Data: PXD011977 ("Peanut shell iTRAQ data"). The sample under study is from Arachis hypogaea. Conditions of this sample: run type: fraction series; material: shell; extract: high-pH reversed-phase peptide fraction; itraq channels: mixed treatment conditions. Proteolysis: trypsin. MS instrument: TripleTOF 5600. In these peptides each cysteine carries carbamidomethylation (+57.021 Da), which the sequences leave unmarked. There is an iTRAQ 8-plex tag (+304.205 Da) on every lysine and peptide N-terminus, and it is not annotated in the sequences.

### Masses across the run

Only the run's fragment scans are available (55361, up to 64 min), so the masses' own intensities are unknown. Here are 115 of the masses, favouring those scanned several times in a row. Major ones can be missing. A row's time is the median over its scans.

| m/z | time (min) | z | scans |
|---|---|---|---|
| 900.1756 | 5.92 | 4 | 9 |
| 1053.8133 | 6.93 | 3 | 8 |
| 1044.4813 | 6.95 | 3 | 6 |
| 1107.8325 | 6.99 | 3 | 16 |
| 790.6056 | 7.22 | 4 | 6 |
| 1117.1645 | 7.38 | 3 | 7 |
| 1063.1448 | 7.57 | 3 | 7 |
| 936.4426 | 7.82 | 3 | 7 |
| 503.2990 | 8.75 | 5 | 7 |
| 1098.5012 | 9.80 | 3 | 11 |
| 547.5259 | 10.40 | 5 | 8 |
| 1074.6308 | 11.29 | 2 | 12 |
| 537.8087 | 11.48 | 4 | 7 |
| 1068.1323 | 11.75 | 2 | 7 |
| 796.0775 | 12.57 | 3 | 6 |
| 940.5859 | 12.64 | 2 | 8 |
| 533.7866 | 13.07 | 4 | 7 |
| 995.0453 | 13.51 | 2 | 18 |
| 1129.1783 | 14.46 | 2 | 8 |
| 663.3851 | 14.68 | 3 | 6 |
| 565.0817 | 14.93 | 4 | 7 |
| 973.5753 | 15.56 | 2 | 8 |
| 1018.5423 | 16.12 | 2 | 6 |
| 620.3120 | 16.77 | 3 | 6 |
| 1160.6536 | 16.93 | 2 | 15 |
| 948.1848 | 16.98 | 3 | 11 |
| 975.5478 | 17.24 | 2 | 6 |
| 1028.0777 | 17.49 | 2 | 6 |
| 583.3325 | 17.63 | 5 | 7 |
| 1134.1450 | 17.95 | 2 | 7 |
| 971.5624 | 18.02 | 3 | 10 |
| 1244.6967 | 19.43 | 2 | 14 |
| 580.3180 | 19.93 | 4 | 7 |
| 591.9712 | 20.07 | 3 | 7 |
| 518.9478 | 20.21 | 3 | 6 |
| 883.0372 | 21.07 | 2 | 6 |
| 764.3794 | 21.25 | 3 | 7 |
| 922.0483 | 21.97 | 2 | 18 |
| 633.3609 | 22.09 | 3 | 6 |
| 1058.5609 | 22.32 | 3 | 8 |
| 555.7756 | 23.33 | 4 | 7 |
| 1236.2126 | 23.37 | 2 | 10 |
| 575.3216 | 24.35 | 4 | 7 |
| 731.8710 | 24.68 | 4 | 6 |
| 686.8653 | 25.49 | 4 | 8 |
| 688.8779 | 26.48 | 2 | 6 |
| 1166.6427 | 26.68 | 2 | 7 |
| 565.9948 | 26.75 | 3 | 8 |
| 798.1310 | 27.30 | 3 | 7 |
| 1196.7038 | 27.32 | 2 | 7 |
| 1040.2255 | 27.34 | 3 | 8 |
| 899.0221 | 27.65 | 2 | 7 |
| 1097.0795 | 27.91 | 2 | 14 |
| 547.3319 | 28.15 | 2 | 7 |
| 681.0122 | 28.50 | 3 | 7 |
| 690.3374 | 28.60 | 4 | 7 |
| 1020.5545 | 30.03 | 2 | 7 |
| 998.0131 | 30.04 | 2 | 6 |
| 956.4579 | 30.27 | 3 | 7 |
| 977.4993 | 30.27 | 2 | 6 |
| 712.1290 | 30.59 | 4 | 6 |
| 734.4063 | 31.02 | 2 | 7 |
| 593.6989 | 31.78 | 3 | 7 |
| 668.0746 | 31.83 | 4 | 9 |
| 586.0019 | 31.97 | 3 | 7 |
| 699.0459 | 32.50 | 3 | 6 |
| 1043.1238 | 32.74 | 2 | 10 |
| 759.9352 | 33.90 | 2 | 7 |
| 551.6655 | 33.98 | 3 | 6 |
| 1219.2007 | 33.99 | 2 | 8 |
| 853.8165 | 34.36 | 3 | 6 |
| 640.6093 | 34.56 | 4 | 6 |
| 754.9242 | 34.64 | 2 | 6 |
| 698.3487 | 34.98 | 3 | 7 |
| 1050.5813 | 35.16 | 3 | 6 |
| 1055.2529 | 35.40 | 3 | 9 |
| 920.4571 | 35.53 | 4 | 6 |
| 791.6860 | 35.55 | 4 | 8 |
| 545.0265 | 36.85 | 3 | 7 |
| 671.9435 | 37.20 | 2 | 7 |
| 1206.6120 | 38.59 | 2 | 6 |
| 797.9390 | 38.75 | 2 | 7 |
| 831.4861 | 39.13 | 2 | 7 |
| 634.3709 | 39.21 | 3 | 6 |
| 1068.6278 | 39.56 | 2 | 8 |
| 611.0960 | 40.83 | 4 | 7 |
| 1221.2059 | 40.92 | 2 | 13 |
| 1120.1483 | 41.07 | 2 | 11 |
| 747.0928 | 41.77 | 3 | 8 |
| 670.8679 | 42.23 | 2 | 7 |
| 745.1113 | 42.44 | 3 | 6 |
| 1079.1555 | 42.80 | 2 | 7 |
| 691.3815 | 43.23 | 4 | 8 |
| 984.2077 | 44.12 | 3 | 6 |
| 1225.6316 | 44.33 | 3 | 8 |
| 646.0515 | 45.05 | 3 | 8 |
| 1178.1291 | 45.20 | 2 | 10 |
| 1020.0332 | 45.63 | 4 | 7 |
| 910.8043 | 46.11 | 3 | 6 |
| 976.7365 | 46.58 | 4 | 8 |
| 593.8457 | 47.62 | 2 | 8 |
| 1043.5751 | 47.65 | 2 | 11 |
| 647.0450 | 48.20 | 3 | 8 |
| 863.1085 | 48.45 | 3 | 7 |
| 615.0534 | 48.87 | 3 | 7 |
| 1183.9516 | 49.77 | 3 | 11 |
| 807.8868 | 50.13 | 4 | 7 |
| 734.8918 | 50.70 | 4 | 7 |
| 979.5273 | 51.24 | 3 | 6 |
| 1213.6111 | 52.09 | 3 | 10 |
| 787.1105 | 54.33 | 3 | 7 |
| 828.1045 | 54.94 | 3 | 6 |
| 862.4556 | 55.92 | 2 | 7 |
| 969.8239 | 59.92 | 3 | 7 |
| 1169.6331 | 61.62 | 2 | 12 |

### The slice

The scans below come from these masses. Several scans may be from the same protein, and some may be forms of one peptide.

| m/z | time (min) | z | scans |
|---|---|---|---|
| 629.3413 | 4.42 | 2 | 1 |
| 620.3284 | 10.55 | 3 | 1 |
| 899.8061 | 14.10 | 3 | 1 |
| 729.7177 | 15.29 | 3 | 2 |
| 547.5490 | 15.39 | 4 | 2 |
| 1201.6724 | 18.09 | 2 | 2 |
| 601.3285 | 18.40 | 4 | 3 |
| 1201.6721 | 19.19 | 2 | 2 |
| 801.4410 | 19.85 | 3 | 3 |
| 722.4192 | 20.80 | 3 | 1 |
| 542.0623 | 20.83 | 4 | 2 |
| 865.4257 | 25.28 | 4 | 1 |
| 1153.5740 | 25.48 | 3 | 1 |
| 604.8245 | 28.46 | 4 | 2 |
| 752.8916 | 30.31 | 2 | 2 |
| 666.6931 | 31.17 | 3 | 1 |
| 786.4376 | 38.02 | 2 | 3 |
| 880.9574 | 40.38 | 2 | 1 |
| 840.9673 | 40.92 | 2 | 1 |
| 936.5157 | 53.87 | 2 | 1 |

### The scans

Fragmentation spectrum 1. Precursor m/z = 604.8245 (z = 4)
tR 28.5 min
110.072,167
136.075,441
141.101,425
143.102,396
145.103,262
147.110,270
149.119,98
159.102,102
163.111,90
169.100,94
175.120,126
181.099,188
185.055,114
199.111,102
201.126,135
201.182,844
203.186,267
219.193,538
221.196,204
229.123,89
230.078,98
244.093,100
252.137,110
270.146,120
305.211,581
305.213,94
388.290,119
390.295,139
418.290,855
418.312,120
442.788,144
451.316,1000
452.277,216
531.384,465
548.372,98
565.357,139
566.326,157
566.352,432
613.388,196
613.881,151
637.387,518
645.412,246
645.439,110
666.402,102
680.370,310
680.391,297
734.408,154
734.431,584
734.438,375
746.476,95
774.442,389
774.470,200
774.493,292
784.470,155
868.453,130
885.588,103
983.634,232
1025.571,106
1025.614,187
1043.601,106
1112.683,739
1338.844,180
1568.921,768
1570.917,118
ID: IINEPTAAALSYGMNN[Deamidated]K
Estimated confidence: 75%
Also possible: IINEPTAAALSYGMN[Deamidated]NK (20%)
Source protein: Heat shock 70 kDa protein, mitochondrial (Ahy_A10g050887, A0A445BAR6)
Fragment ions, taking the likeliest candidate: y(1) 451.316, b(1) 418.290, b(2) 531.384, Y immonium 136.075, y(2) 566.352, y(3) 680.391, b(3) 645.412, b(4) 774.470, a(1) 390.295, y(5) 868.453, internal PTA 270.146, internal PTA-H2O 252.137, b(7) 1043.601, a(4) 746.476, tag ion 305.213

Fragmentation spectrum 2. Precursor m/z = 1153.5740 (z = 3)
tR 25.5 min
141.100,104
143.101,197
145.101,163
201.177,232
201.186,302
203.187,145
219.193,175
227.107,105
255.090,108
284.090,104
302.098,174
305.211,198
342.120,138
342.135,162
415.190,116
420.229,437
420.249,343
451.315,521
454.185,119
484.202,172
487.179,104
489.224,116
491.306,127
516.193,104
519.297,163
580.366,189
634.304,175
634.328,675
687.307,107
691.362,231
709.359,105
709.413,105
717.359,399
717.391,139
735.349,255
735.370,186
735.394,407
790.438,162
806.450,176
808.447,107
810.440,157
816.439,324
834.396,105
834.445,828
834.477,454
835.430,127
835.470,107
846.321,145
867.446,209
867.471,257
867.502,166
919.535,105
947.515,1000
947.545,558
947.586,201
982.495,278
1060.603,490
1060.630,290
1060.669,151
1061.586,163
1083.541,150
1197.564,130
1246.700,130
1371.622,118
ID: DVDTVLIGQN[Deamidated]GELSPEDSSNTDGTEEK
Estimated confidence: 40%
Also possible: DVDTVLIGQNGELSPEDSSNTDGTEEK as its M+1 isotope (30%); DVDTVLIGQ[Deamidated]NGELSPEDSSNTDGTEEK (10%); DVDTVLIGQNGELSPEDSSN[Deamidated]TDGTEEK (5%)
Source protein: Elongation factor Ts, mitochondrial (EFTS, A0A445D3C0)
Fragment ions, taking the likeliest candidate: b(5) 834.445, b(3) 634.328, b(6) 947.545, y(1) 451.315, b(4) 735.394, b(4)-H2O 717.359, b(5)-H2O 816.439, b(7) 1060.630, y(6) 982.495, y(5) 867.471, tag ion 305.211, y(2) 580.366, a(5) 806.450, y(9)-NH3 2+ 634.304, internal N[Deamidated]GE 302.098, y(4) 810.440, y(7) 1083.541, a(2) 491.306, y(3) 709.413, a(6) 919.535, internal PEDSS 516.193

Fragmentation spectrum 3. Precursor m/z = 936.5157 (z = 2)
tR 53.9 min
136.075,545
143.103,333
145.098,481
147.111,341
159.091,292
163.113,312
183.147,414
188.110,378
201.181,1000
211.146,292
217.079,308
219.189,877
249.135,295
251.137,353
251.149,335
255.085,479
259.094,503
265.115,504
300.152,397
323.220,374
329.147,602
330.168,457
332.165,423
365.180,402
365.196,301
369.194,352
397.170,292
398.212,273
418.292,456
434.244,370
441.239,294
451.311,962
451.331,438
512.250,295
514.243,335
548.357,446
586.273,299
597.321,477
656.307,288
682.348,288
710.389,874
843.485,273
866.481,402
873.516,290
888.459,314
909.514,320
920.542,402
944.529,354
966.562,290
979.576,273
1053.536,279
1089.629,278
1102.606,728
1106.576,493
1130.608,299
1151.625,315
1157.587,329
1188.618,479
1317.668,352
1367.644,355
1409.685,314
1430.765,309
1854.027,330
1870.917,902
ID: unassigned

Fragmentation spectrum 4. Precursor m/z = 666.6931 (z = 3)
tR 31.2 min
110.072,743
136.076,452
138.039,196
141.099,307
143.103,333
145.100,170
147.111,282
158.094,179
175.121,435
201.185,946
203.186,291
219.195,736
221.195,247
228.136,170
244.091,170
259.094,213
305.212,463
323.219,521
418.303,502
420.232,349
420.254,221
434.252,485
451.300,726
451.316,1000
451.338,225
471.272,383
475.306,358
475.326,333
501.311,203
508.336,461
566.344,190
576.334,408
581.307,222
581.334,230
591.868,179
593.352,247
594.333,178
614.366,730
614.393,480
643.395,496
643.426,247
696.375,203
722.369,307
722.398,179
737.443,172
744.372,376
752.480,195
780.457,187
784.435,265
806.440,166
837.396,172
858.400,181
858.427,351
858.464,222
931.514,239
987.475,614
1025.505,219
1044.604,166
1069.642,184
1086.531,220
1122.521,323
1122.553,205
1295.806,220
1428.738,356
ID: EFYNEVANIYK
Estimated confidence: 99%
Source protein: Large ribosomal subunit protein mL45 (DS421_19g653470, A0A6B9V9Q1)
Fragment ions: y(1) 451.316, b(5) 987.475, b(1) 434.252, y(2) 614.393, tag ion 305.212, Y immonium 136.076, b(3) 744.372, b(4) 858.427, b(2) 581.334, b(6) 1086.531

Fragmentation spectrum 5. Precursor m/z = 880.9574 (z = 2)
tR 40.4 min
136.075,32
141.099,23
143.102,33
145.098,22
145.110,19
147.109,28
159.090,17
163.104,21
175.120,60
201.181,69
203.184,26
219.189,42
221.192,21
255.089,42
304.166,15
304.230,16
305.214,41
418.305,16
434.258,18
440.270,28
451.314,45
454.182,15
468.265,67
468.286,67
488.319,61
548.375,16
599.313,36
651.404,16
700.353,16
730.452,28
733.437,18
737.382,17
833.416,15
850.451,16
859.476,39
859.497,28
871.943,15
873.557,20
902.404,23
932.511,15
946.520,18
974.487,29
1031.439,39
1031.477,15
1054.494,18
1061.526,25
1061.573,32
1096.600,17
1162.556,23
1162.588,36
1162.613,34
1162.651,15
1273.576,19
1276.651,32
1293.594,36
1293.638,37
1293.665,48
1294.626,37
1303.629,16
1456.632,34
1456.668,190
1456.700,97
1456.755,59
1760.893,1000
ID: YMTSDEIESILR
Estimated confidence: 80%
Source protein: mRNA decay factor PAT1 domain-containing protein (Ahy_B08g091429, A0A444Y241), if the peptide is right
Fragment ions: y(4) 488.319, y(1) 175.120, tag ion 305.214, y(11) 1293.638, y(10) 1162.588, b(2) 599.313, Y immonium 136.075, y(7) 859.497, y(6) 730.452, b(8) 1273.576, b(3) 700.353, b(6) 1031.477, p-H2O 2+ 871.943

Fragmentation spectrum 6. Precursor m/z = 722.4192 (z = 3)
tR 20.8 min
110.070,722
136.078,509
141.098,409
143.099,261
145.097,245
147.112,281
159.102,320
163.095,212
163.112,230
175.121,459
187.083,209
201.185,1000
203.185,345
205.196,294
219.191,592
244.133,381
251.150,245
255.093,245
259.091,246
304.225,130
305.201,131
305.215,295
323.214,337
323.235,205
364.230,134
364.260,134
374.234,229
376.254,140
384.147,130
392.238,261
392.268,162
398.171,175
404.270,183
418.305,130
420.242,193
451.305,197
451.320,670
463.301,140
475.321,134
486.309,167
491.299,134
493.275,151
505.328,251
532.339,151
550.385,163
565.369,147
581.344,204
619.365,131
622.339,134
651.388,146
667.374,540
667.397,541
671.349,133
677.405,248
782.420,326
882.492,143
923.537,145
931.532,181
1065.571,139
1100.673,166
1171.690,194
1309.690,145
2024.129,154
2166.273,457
ID: SKFEALVN[Deamidated]HLIER
Estimated confidence: 98%
Source protein: Heat shock 70 kDa protein, mitochondrial (Ahy_A10g050887, A0A445BAR6)
Fragment ions: H immonium 110.070, y(5) 667.397, y(1) 175.121, y(6) 782.420, tag ion 305.215, b(1) 392.238, b(5) 1171.690, b(2)-NH3 2+ 404.270, b(3) 2+ 486.309, b(4) 1100.673, y(11) 2+ 671.349

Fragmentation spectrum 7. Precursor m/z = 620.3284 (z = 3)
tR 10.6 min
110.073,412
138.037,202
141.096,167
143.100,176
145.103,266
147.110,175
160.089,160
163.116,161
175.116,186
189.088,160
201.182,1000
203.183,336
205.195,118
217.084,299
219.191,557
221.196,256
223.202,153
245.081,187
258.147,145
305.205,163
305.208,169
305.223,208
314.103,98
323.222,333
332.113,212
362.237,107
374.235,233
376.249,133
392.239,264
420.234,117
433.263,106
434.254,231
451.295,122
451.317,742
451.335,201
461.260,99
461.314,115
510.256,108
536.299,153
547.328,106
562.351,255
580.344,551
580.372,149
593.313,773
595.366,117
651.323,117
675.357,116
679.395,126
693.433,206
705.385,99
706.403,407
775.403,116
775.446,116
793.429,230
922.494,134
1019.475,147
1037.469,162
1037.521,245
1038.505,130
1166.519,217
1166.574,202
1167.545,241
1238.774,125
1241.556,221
ID: SSGGLSEDEIEK
Estimated confidence: 99%
Source protein: Heat shock 70 kDa protein, mitochondrial (Ahy_A10g050887, A0A445BAR6)
Fragment ions: b(4) 593.313, y(1) 451.317, b(5) 706.403, b(1) 392.239, y(2)-H2O 562.351, b(8) 1037.521, b(6) 793.429, y(3) 693.433, b(3) 536.299, b(8)-H2O 1019.475, b(7) 922.494, b(2)-H2O 461.260

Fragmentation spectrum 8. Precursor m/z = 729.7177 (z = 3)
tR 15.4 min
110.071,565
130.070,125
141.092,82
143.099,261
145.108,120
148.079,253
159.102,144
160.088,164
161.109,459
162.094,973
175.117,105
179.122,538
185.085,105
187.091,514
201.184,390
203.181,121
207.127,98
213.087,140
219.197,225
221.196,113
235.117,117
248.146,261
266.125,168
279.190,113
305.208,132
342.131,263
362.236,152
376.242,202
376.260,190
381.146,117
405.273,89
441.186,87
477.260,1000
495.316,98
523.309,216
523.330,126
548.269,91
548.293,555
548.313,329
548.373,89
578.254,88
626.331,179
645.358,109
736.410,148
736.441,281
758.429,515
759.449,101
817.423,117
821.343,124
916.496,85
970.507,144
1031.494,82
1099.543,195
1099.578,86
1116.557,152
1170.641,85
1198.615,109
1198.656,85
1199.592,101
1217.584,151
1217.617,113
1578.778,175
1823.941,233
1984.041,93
ID: AFVNPHTAEVSEQLGQR
Estimated confidence: 90%
Source protein: Heat shock 70 kDa protein, mitochondrial (Ahy_A10g050887, A0A445BAR6)
Fragment ions: b(6)-NH3 2+ 477.260, H immonium 110.071, b(4) 736.441, b(2) 523.309, y(10)-NH3 1099.543, y(10) 1116.557, y(7) 817.423, y(11) 1217.617, y(1) 175.117, y(11)-H2O 1199.592, a(2) 495.316, y(8) 916.496

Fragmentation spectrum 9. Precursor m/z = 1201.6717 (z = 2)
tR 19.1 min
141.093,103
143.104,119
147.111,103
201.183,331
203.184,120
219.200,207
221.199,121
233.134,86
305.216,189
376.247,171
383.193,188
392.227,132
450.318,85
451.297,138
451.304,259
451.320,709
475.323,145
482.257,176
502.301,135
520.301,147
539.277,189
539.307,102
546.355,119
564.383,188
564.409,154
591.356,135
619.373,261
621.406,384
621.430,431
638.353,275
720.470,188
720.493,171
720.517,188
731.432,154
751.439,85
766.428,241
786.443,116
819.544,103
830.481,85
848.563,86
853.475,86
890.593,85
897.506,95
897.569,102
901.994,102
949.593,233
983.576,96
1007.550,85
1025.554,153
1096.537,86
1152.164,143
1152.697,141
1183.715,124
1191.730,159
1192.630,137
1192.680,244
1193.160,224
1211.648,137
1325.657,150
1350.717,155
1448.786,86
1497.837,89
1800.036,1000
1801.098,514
ID: SQVFSTAADNQTQVGIK
Estimated confidence: 98%
Source protein: Heat shock 70 kDa protein, mitochondrial (Ahy_A10g050887, A0A445BAR6)
Fragment ions: y(1) 451.320, y(3) 621.430, b(3) 619.373, b(4) 766.428, y(6) 949.593, p-NH3 2+ 1193.160, y(4) 720.493, y(2) 564.409, b(7) 1025.554, b(10) 1325.657, b(2) 520.301, b(2)-H2O 502.301, y(5) 848.563, b(5) 853.475, y(11) 1448.786, b(7)-H2O 1007.550

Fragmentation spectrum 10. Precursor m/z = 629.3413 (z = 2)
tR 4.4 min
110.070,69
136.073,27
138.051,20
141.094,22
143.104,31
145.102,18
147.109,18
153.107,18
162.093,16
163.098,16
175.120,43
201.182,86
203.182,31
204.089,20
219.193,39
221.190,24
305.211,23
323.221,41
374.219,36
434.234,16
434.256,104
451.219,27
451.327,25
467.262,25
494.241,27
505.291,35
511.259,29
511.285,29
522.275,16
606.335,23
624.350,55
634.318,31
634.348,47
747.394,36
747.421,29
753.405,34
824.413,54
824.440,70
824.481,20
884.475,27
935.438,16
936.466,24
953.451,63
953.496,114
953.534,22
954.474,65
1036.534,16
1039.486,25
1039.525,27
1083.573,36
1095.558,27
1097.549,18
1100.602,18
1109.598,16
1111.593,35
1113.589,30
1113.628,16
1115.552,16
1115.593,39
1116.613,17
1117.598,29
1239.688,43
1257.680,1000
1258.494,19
ID: EAELHAQR
Estimated confidence: 99%
Source protein: Heat shock 70 kDa protein, mitochondrial (Ahy_A10g050887, A0A445BAR6)
Fragment ions: b(1) 434.256, y(7) 824.440, H immonium 110.070, y(5) 624.350, b(3) 634.348, y(1) 175.120, b(7) 1083.573, y(3) 374.219, b(2) 505.291, y(6) 753.405, b(4) 747.421, y(4)-NH3 494.241, b(5) 884.475, a(3) 606.335, tag ion 305.211

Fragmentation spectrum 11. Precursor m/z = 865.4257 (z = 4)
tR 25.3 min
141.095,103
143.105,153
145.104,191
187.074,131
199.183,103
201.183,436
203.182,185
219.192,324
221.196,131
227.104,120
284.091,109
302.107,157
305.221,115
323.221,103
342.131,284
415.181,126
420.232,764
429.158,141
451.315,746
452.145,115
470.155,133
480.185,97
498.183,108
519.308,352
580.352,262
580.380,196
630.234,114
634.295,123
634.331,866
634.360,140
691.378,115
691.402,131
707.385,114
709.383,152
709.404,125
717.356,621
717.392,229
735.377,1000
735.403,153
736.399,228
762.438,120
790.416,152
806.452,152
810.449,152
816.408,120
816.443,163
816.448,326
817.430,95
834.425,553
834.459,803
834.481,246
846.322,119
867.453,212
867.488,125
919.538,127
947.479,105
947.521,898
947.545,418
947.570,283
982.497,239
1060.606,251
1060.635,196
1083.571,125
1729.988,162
ID: DVDTVLIGQN[Deamidated]GELSPEDSSNTDGTEEK
Estimated confidence: 70%
Also possible: DVDTVLIGQNGELSPEDSSNTDGTEEK as its M+1 isotope (10%)
Source protein: Elongation factor Ts, mitochondrial (EFTS, A0A445D3C0)
Fragment ions, taking the likeliest candidate: b(4) 735.377, b(3) 634.331, b(5) 834.459, b(1) 420.232, y(1) 451.315, b(6) 947.545, b(2) 519.308, internal PED 342.131, y(2) 580.352, b(7) 1060.606, y(6) 982.497, b(5)-H2O 816.443, y(4) 810.449, a(5) 806.452, internal SPED 429.158, y(3)-H2O 691.402, a(6) 919.538, internal N[Deamidated]GEL 415.181, y(5) 867.488, y(3) 709.404, y(9)-NH3 2+ 634.295, internal PE 227.104, internal PEDSSN 630.234, a(4) 707.385

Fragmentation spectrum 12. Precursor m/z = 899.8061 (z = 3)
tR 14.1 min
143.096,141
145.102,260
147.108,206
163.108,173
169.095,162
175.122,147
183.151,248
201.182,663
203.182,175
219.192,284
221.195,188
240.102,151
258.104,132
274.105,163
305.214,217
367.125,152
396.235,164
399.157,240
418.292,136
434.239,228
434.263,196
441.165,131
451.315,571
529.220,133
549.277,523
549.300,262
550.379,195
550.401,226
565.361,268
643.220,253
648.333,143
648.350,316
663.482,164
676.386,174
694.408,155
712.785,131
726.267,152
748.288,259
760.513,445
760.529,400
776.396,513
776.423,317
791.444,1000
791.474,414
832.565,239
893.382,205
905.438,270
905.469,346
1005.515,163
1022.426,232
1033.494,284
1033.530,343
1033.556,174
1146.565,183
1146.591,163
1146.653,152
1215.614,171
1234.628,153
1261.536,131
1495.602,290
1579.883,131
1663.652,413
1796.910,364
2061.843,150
ID: EDVQEQISATENGTVPENK as its M+1 isotope
Estimated confidence: 60%
Also possible: EDVQEQISATEN[Deamidated]GTVPENK (35%)
Source protein: Elongation factor Ts, mitochondrial (EFTS, A0A445D3C0)
Fragment ions, taking the likeliest candidate: y(4) 791.444, y(1) 451.315, b(2) 549.277, b(4) 776.396, b(3) 648.350, b(6) 1033.494, b(5) 905.438, y(2) 565.361, b(1) 434.263, y(3)-H2O 676.386, b(8)-H2O 1215.614, y(4) 2+ 396.235, b(7) 1146.591, a(6) 1005.515, y(3) 694.408

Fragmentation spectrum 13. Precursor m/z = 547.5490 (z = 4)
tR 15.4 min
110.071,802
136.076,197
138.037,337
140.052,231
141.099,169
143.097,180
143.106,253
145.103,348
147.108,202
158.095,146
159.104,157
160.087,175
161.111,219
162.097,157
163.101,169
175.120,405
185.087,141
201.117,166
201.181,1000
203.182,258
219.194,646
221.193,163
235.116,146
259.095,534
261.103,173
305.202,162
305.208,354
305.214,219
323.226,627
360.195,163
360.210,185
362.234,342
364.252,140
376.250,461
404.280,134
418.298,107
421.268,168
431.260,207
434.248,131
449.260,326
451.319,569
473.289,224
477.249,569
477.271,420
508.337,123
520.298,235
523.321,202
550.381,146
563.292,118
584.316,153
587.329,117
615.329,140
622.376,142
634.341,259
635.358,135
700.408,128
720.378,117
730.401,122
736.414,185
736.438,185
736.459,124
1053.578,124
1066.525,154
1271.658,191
The same neutral mass as scan 8, at another charge and at about the same time. The peaks in common include that scan's b(2), b(4) and y(1).
ID: AFVNPHTAEVSEQLGQR
Estimated confidence: 99%
Source protein: Heat shock 70 kDa protein, mitochondrial (Ahy_A10g050887, A0A445BAR6)
Fragment ions: H immonium 110.071, b(1) 376.250, y(1) 175.120, y(4) 473.289, tag ion 305.214, b(2) 523.321, b(9) 1271.658, b(4) 736.438, y(3) 360.195, y(5)-NH3 584.316, y(1)-NH3 158.095, b(3) 622.376, b(7)-H2O 1053.578, b(8)-NH3 2+ 563.292, b(11)-H2O 2+ 720.378

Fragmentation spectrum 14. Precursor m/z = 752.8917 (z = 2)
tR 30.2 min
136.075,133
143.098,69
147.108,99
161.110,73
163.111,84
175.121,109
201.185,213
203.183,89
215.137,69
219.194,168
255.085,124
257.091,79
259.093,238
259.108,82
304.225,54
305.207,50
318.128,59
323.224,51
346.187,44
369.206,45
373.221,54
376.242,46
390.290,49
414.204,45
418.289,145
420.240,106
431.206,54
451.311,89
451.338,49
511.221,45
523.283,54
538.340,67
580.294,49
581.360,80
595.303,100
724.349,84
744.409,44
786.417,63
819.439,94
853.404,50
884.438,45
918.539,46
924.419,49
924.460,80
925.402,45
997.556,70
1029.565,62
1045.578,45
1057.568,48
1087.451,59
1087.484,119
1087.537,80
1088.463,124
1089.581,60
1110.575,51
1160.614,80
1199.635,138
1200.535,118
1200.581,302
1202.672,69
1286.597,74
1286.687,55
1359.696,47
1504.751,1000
ID: LYAEEFLCR
Estimated confidence: 98%
Source protein: Uncharacterized protein (Ahy_B03g061813, A0A444ZS67)
Fragment ions: b(1) 418.289, Y immonium 136.075, y(8) 1087.484, y(1) 175.121, y(4) 595.303, y(5) 724.349, b(2) 581.360, y(2)-NH3 318.128, y(3)-NH3 431.206, y(6) 853.404, y(7) 924.419, b(6) 1057.568

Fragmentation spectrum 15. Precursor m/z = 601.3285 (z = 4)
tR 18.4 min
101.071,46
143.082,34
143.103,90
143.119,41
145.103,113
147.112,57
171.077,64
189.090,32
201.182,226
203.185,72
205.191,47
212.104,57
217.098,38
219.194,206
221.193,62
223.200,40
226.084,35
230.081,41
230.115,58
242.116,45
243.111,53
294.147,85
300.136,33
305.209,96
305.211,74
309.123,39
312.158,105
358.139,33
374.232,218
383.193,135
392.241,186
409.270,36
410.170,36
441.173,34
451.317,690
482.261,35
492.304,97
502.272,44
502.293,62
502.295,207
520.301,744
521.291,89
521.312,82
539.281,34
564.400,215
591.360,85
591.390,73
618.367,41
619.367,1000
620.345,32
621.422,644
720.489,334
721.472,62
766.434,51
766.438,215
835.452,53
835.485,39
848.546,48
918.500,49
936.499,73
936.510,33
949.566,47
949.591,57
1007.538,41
Same neutral mass as scan 9, in a different charge state. Shared peaks include scan 9's b(3), b(4), y(1), y(2), y(3), y(4), y(5) and y(6).
ID: SQVFSTAADNQTQVGIK
Estimated confidence: 99%
Source protein: Heat shock 70 kDa protein, mitochondrial (Ahy_A10g050887, A0A445BAR6)
Fragment ions: b(3) 619.367, b(2) 520.301, y(1) 451.317, y(3) 621.422, y(4) 720.489, b(4) 766.438, y(2) 564.400, b(1) 392.241, a(2) 492.304, tag ion 305.211, b(2)-H2O 502.293, internal QT 230.115, y(6) 949.591, internal QT-H2O 212.104, b(5)-H2O 835.452, y(5) 848.546, Q immonium 101.071, b(7)-H2O 1007.538, internal AA 143.082, b(6)-H2O 936.510

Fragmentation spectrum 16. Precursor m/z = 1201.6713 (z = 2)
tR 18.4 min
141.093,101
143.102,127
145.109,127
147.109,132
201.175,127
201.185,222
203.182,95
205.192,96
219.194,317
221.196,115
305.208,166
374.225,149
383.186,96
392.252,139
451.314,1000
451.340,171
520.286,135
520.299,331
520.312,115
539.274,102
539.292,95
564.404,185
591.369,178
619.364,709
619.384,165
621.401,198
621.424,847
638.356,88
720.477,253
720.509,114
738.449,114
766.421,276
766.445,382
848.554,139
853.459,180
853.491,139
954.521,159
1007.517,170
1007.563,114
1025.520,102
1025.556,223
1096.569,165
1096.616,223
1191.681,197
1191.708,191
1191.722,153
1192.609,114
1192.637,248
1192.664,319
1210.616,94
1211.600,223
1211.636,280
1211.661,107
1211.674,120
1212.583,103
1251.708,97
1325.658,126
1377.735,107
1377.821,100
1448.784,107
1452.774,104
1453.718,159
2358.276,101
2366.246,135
The same precursor as scan 9. Recurring here: that scan's b(5), b(7), b(10), y(1), y(2), y(3), y(5) and y(11).
ID: SQVFSTAADNQTQVGIK
Estimated confidence: 99%
Source protein: Heat shock 70 kDa protein, mitochondrial (Ahy_A10g050887, A0A445BAR6)
Fragment ions: y(1) 451.314, y(3) 621.424, b(3) 619.364, b(4) 766.445, b(2) 520.299, p-H2O 2+ 1192.664, b(9) 1211.636, y(12)-H2O 2+ 766.421, b(7) 1025.556, y(8) 1191.708, y(2) 564.404, b(5) 853.459, a(3) 591.369, b(6) 954.521, b(11) 1453.718, y(5) 848.554, b(1) 392.252, b(10) 1325.658, a(4) 738.449, b(7)-H2O 1007.563, y(11) 1448.784

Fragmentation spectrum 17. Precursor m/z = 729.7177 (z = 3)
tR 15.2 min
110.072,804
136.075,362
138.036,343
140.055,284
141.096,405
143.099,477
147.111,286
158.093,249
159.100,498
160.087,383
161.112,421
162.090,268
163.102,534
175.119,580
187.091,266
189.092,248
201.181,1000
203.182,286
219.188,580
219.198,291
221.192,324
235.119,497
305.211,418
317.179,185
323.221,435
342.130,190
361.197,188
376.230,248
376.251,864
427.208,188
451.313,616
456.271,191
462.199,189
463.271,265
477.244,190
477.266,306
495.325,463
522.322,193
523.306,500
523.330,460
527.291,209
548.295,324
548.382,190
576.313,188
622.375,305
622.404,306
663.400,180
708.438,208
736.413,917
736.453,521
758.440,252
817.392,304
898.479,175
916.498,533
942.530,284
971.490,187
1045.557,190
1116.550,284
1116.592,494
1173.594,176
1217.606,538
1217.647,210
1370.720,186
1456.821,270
Same precursor as scan 8 and at about the same time. Shared peaks include that scan's b(2), y(1), y(8), y(10) and y(11).
ID: AFVNPHTAEVSEQLGQR
Estimated confidence: 90%
Source protein: Heat shock 70 kDa protein, mitochondrial (Ahy_A10g050887, A0A445BAR6)
Fragment ions: b(4) 736.413, b(1) 376.251, H immonium 110.072, y(1) 175.119, y(11) 1217.606, y(8) 916.498, b(2) 523.306, a(2) 495.325, tag ion 305.211, b(6)-NH3 2+ 477.266, b(3) 622.375, y(10) 1116.550, y(1)-NH3 158.093, b(7)-H2O 2+ 527.291, b(10) 1370.720, y(8)-H2O 898.479

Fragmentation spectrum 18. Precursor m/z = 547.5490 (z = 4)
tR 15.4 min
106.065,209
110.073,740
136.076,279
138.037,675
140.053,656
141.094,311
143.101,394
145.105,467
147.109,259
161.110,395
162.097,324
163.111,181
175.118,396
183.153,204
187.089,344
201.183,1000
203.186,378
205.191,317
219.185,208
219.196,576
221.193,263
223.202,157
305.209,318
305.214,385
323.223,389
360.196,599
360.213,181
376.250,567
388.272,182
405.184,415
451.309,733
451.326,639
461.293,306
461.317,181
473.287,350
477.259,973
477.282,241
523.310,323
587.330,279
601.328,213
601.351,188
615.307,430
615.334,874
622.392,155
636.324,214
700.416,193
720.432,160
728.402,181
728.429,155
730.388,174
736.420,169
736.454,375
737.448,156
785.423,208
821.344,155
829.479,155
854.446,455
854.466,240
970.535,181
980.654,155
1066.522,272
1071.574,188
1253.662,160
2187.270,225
The same precursor as scan 13 and at about the same time. Recurring here: that scan's b(1), b(2), b(4), y(1), y(3) and y(4).
ID: AFVNPHTAEVSEQLGQR
Estimated confidence: 99%
Source protein: Heat shock 70 kDa protein, mitochondrial (Ahy_A10g050887, A0A445BAR6)
Fragment ions: b(6)-NH3 2+ 477.259, H immonium 110.073, y(3) 360.196, b(1) 376.250, y(1) 175.118, tag ion 305.214, y(4) 473.287, b(2) 523.310, b(7) 1071.574, y(5) 601.351, b(6) 970.535, y(6) 730.388, b(4) 736.420, b(9)-H2O 1253.662, b(3) 622.392

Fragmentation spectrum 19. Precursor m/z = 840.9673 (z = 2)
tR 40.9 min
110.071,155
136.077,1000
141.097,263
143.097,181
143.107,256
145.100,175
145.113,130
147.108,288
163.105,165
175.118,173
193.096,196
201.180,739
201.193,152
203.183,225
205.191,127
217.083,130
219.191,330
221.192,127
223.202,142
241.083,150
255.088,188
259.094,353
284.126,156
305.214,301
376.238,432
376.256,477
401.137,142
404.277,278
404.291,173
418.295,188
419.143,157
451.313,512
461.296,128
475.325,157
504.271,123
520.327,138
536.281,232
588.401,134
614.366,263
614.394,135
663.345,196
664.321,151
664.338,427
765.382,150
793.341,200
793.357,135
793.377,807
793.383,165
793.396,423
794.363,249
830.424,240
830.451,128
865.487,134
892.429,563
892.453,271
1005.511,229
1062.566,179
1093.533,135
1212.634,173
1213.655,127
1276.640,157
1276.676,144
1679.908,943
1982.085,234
ID: VALFDGIEEGGIR as its M+1 isotope
Estimated confidence: 40%
Also possible: VALVHSCAHARR (5%)
Source protein: NADP-dependent malic enzyme (DS421_19g643950, A0A6B9V7T5), if the peptide is right
Fragment ions, taking the likeliest candidate: p 1679.908, b(1) 404.277, y(8) 830.424, y(1) 175.118, b(2) 475.325, y(12) 1276.640, b(3) 588.401

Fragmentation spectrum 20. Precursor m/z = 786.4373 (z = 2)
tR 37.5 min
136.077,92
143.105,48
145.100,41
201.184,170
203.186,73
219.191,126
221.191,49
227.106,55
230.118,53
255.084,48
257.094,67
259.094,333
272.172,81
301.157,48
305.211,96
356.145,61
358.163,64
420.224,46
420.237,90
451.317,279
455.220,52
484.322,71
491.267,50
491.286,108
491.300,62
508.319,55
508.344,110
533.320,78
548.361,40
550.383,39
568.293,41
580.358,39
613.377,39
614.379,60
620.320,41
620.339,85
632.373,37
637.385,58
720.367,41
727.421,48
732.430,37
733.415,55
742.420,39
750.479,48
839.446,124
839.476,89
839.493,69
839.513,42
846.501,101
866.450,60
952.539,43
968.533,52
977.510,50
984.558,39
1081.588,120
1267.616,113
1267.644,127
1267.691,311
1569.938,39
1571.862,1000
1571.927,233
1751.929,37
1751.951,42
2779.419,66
ID: WEIPEEVIPR
Estimated confidence: 85%
Source protein: alpha-glucosidase (Ahy_Scaffold6g107914, A0A444WNW7)
Fragment ions: y(9) 1081.588, b(1) 491.286, tag ion 305.211, y(7) 2+ 420.237, y(7) 839.476, b(2) 620.339, y(2) 272.172, y(4) 484.322, b(3) 733.415, y(8) 952.539, y(5) 613.377, y(6) 742.420

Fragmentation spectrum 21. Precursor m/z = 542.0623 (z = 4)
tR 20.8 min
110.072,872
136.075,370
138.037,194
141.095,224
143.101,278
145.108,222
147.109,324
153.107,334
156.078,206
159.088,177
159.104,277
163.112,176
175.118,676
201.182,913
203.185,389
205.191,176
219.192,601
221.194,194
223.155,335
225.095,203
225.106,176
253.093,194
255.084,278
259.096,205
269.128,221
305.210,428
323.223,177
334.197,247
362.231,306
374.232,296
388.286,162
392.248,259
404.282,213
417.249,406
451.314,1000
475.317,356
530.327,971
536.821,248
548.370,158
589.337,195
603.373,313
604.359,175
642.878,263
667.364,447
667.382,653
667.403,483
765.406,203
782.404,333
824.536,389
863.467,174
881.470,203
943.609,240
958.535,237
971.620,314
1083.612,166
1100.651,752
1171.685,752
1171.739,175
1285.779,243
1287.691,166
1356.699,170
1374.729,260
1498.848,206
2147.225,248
The same neutral mass as scan 6, at another charge and at about the same time. The peaks in common include that scan's b(1), b(4), b(5), y(1), y(5) and y(6).
ID: SKFEALVN[Deamidated]HLIER
Estimated confidence: 98%
Source protein: Heat shock 70 kDa protein, mitochondrial (Ahy_A10g050887, A0A445BAR6)
Fragment ions: y(4) 530.327, H immonium 110.072, b(4) 1100.651, b(5) 1171.685, y(1) 175.118, y(5) 667.382, tag ion 305.210, y(3) 417.249, b(2) 824.536, y(6) 782.404, b(3) 971.620, b(6) 2+ 642.878, b(1) 392.248, y(5) 2+ 334.197, a(3) 943.609, b(8) 1498.848, y(7) 881.470, y(7)-H2O 863.467, b(4)-NH3 1083.612

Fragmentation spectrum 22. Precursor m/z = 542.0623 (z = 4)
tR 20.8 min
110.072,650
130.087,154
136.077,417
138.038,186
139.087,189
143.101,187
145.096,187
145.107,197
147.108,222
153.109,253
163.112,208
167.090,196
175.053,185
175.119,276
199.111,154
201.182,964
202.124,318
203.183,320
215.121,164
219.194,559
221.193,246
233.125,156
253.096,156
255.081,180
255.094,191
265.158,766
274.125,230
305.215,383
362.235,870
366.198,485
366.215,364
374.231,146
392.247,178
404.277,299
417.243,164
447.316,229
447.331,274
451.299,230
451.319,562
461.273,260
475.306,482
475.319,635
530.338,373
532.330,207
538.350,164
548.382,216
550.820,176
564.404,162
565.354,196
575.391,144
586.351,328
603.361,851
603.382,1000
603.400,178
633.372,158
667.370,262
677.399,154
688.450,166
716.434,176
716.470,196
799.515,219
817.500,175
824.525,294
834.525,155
The same neutral mass and time as scan 21, whose b(2), y(3), y(4) and y(5) are here too. So it is probably the same peptide, though this scan can't settle it alone.
ID: no reliable match

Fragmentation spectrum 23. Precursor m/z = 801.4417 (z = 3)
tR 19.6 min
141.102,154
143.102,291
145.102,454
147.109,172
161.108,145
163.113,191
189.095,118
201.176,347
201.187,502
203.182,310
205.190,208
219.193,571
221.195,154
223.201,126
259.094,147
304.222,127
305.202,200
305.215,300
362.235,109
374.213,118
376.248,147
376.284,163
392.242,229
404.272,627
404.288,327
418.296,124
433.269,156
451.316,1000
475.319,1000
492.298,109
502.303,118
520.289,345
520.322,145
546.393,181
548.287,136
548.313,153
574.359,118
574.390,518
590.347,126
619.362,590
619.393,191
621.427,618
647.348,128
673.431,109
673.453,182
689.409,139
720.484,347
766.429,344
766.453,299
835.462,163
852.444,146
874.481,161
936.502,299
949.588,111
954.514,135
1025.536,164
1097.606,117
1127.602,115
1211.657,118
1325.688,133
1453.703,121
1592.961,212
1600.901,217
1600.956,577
Same neutral mass as scan 15, at another charge. The peaks in common include scan 15's b(1), b(2), b(3), b(4), y(1), y(3), y(4) and y(6).
ID: SQVFSTAADNQTQVGIK
Estimated confidence: 99%
Source protein: Heat shock 70 kDa protein, mitochondrial (Ahy_A10g050887, A0A445BAR6)
Fragment ions: y(1) 451.316, y(3) 621.427, b(3) 619.362, y(4) 720.484, b(2) 520.289, b(4) 766.429, b(6)-H2O 936.502, b(1) 392.242, b(7) 1025.536, b(5)-H2O 835.462, b(6) 954.514, b(10) 1325.688, b(11) 1453.703, y(6) 949.588, a(2) 492.298

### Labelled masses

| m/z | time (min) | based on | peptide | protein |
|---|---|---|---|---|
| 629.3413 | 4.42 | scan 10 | EAELHAQR | Heat shock 70 kDa protein, mitochondrial (A0A445BAR6) |
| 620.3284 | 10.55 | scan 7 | SSGGLSEDEIEK | Heat shock 70 kDa protein, mitochondrial (A0A445BAR6) |
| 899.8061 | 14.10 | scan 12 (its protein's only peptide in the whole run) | EDVQEQISATENGTVPENK as its M+1 isotope (uncertain) | EFTS (rests on one peptide) |
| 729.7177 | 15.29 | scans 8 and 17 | AFVNPHTAEVSEQLGQR | Heat shock 70 kDa protein, mitochondrial (A0A445BAR6) |
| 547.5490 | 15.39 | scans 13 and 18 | AFVNPHTAEVSEQLGQR | Heat shock 70 kDa protein, mitochondrial (A0A445BAR6) |
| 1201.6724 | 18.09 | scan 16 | SQVFSTAADNQTQVGIK | Heat shock 70 kDa protein, mitochondrial (A0A445BAR6) |
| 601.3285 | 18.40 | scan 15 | SQVFSTAADNQTQVGIK | Heat shock 70 kDa protein, mitochondrial (A0A445BAR6) |
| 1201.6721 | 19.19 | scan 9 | SQVFSTAADNQTQVGIK | Heat shock 70 kDa protein, mitochondrial (A0A445BAR6) |
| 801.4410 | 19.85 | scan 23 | SQVFSTAADNQTQVGIK | Heat shock 70 kDa protein, mitochondrial (A0A445BAR6) |
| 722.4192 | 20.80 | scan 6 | SKFEALVN[Deamidated]HLIER | Heat shock 70 kDa protein, mitochondrial (A0A445BAR6) |
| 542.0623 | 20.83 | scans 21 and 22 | SKFEALVN[Deamidated]HLIER | Heat shock 70 kDa protein, mitochondrial (A0A445BAR6) |
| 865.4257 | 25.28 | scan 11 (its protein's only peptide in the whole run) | DVDTVLIGQN[Deamidated]GELSPEDSSNTDGTEEK (uncertain) | EFTS (rests on one peptide) |
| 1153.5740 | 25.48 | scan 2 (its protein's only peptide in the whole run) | DVDTVLIGQN[Deamidated]GELSPEDSSNTDGTEEK (uncertain) | EFTS (rests on one peptide) |
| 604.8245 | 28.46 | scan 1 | IINEPTAAALSYGMNN[Deamidated]K (site uncertain) | Heat shock 70 kDa protein, mitochondrial (A0A445BAR6) |
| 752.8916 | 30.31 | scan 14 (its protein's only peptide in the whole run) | LYAEEFLCR | Uncharacterized protein (A0A444ZS67) (rests on one peptide) |
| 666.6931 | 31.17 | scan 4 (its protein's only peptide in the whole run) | EFYNEVANIYK | Large ribosomal subunit protein mL45 (A0A6B9V9Q1) (rests on one peptide) |
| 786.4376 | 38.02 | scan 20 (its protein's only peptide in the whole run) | WEIPEEVIPR | alpha-glucosidase (A0A444WNW7) (rests on one peptide) |
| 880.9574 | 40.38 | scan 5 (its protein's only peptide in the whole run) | YMTSDEIESILR (uncertain) | mRNA decay factor PAT1 domain-containing protein (A0A444Y241), if the peptide is right (rests on one peptide) |
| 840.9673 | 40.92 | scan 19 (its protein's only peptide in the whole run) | VALFDGIEEGGIR as its M+1 isotope (only a guess) | NADP-dependent malic enzyme (A0A6B9V7T5), if the peptide is right (rests on one peptide) |
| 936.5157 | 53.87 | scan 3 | unlabelled | - |

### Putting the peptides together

- Scans 1, 6, 7, 8, 9, 10, 13, 15, 16, 17, 18, 21 and 23: 6 peptides of Heat shock 70 kDa protein, mitochondrial (Ahy_A10g050887, A0A445BAR6). These scans cover residues 214-230, 343-355, 463-479, 543-554, 558-565 and 1682-1698 of its 1949 residues.
- Scans 2, 11 and 12: 2 peptides of Elongation factor Ts, mitochondrial (EFTS, A0A445D3C0). These scans cover residues 588-633 of its 1138 residues.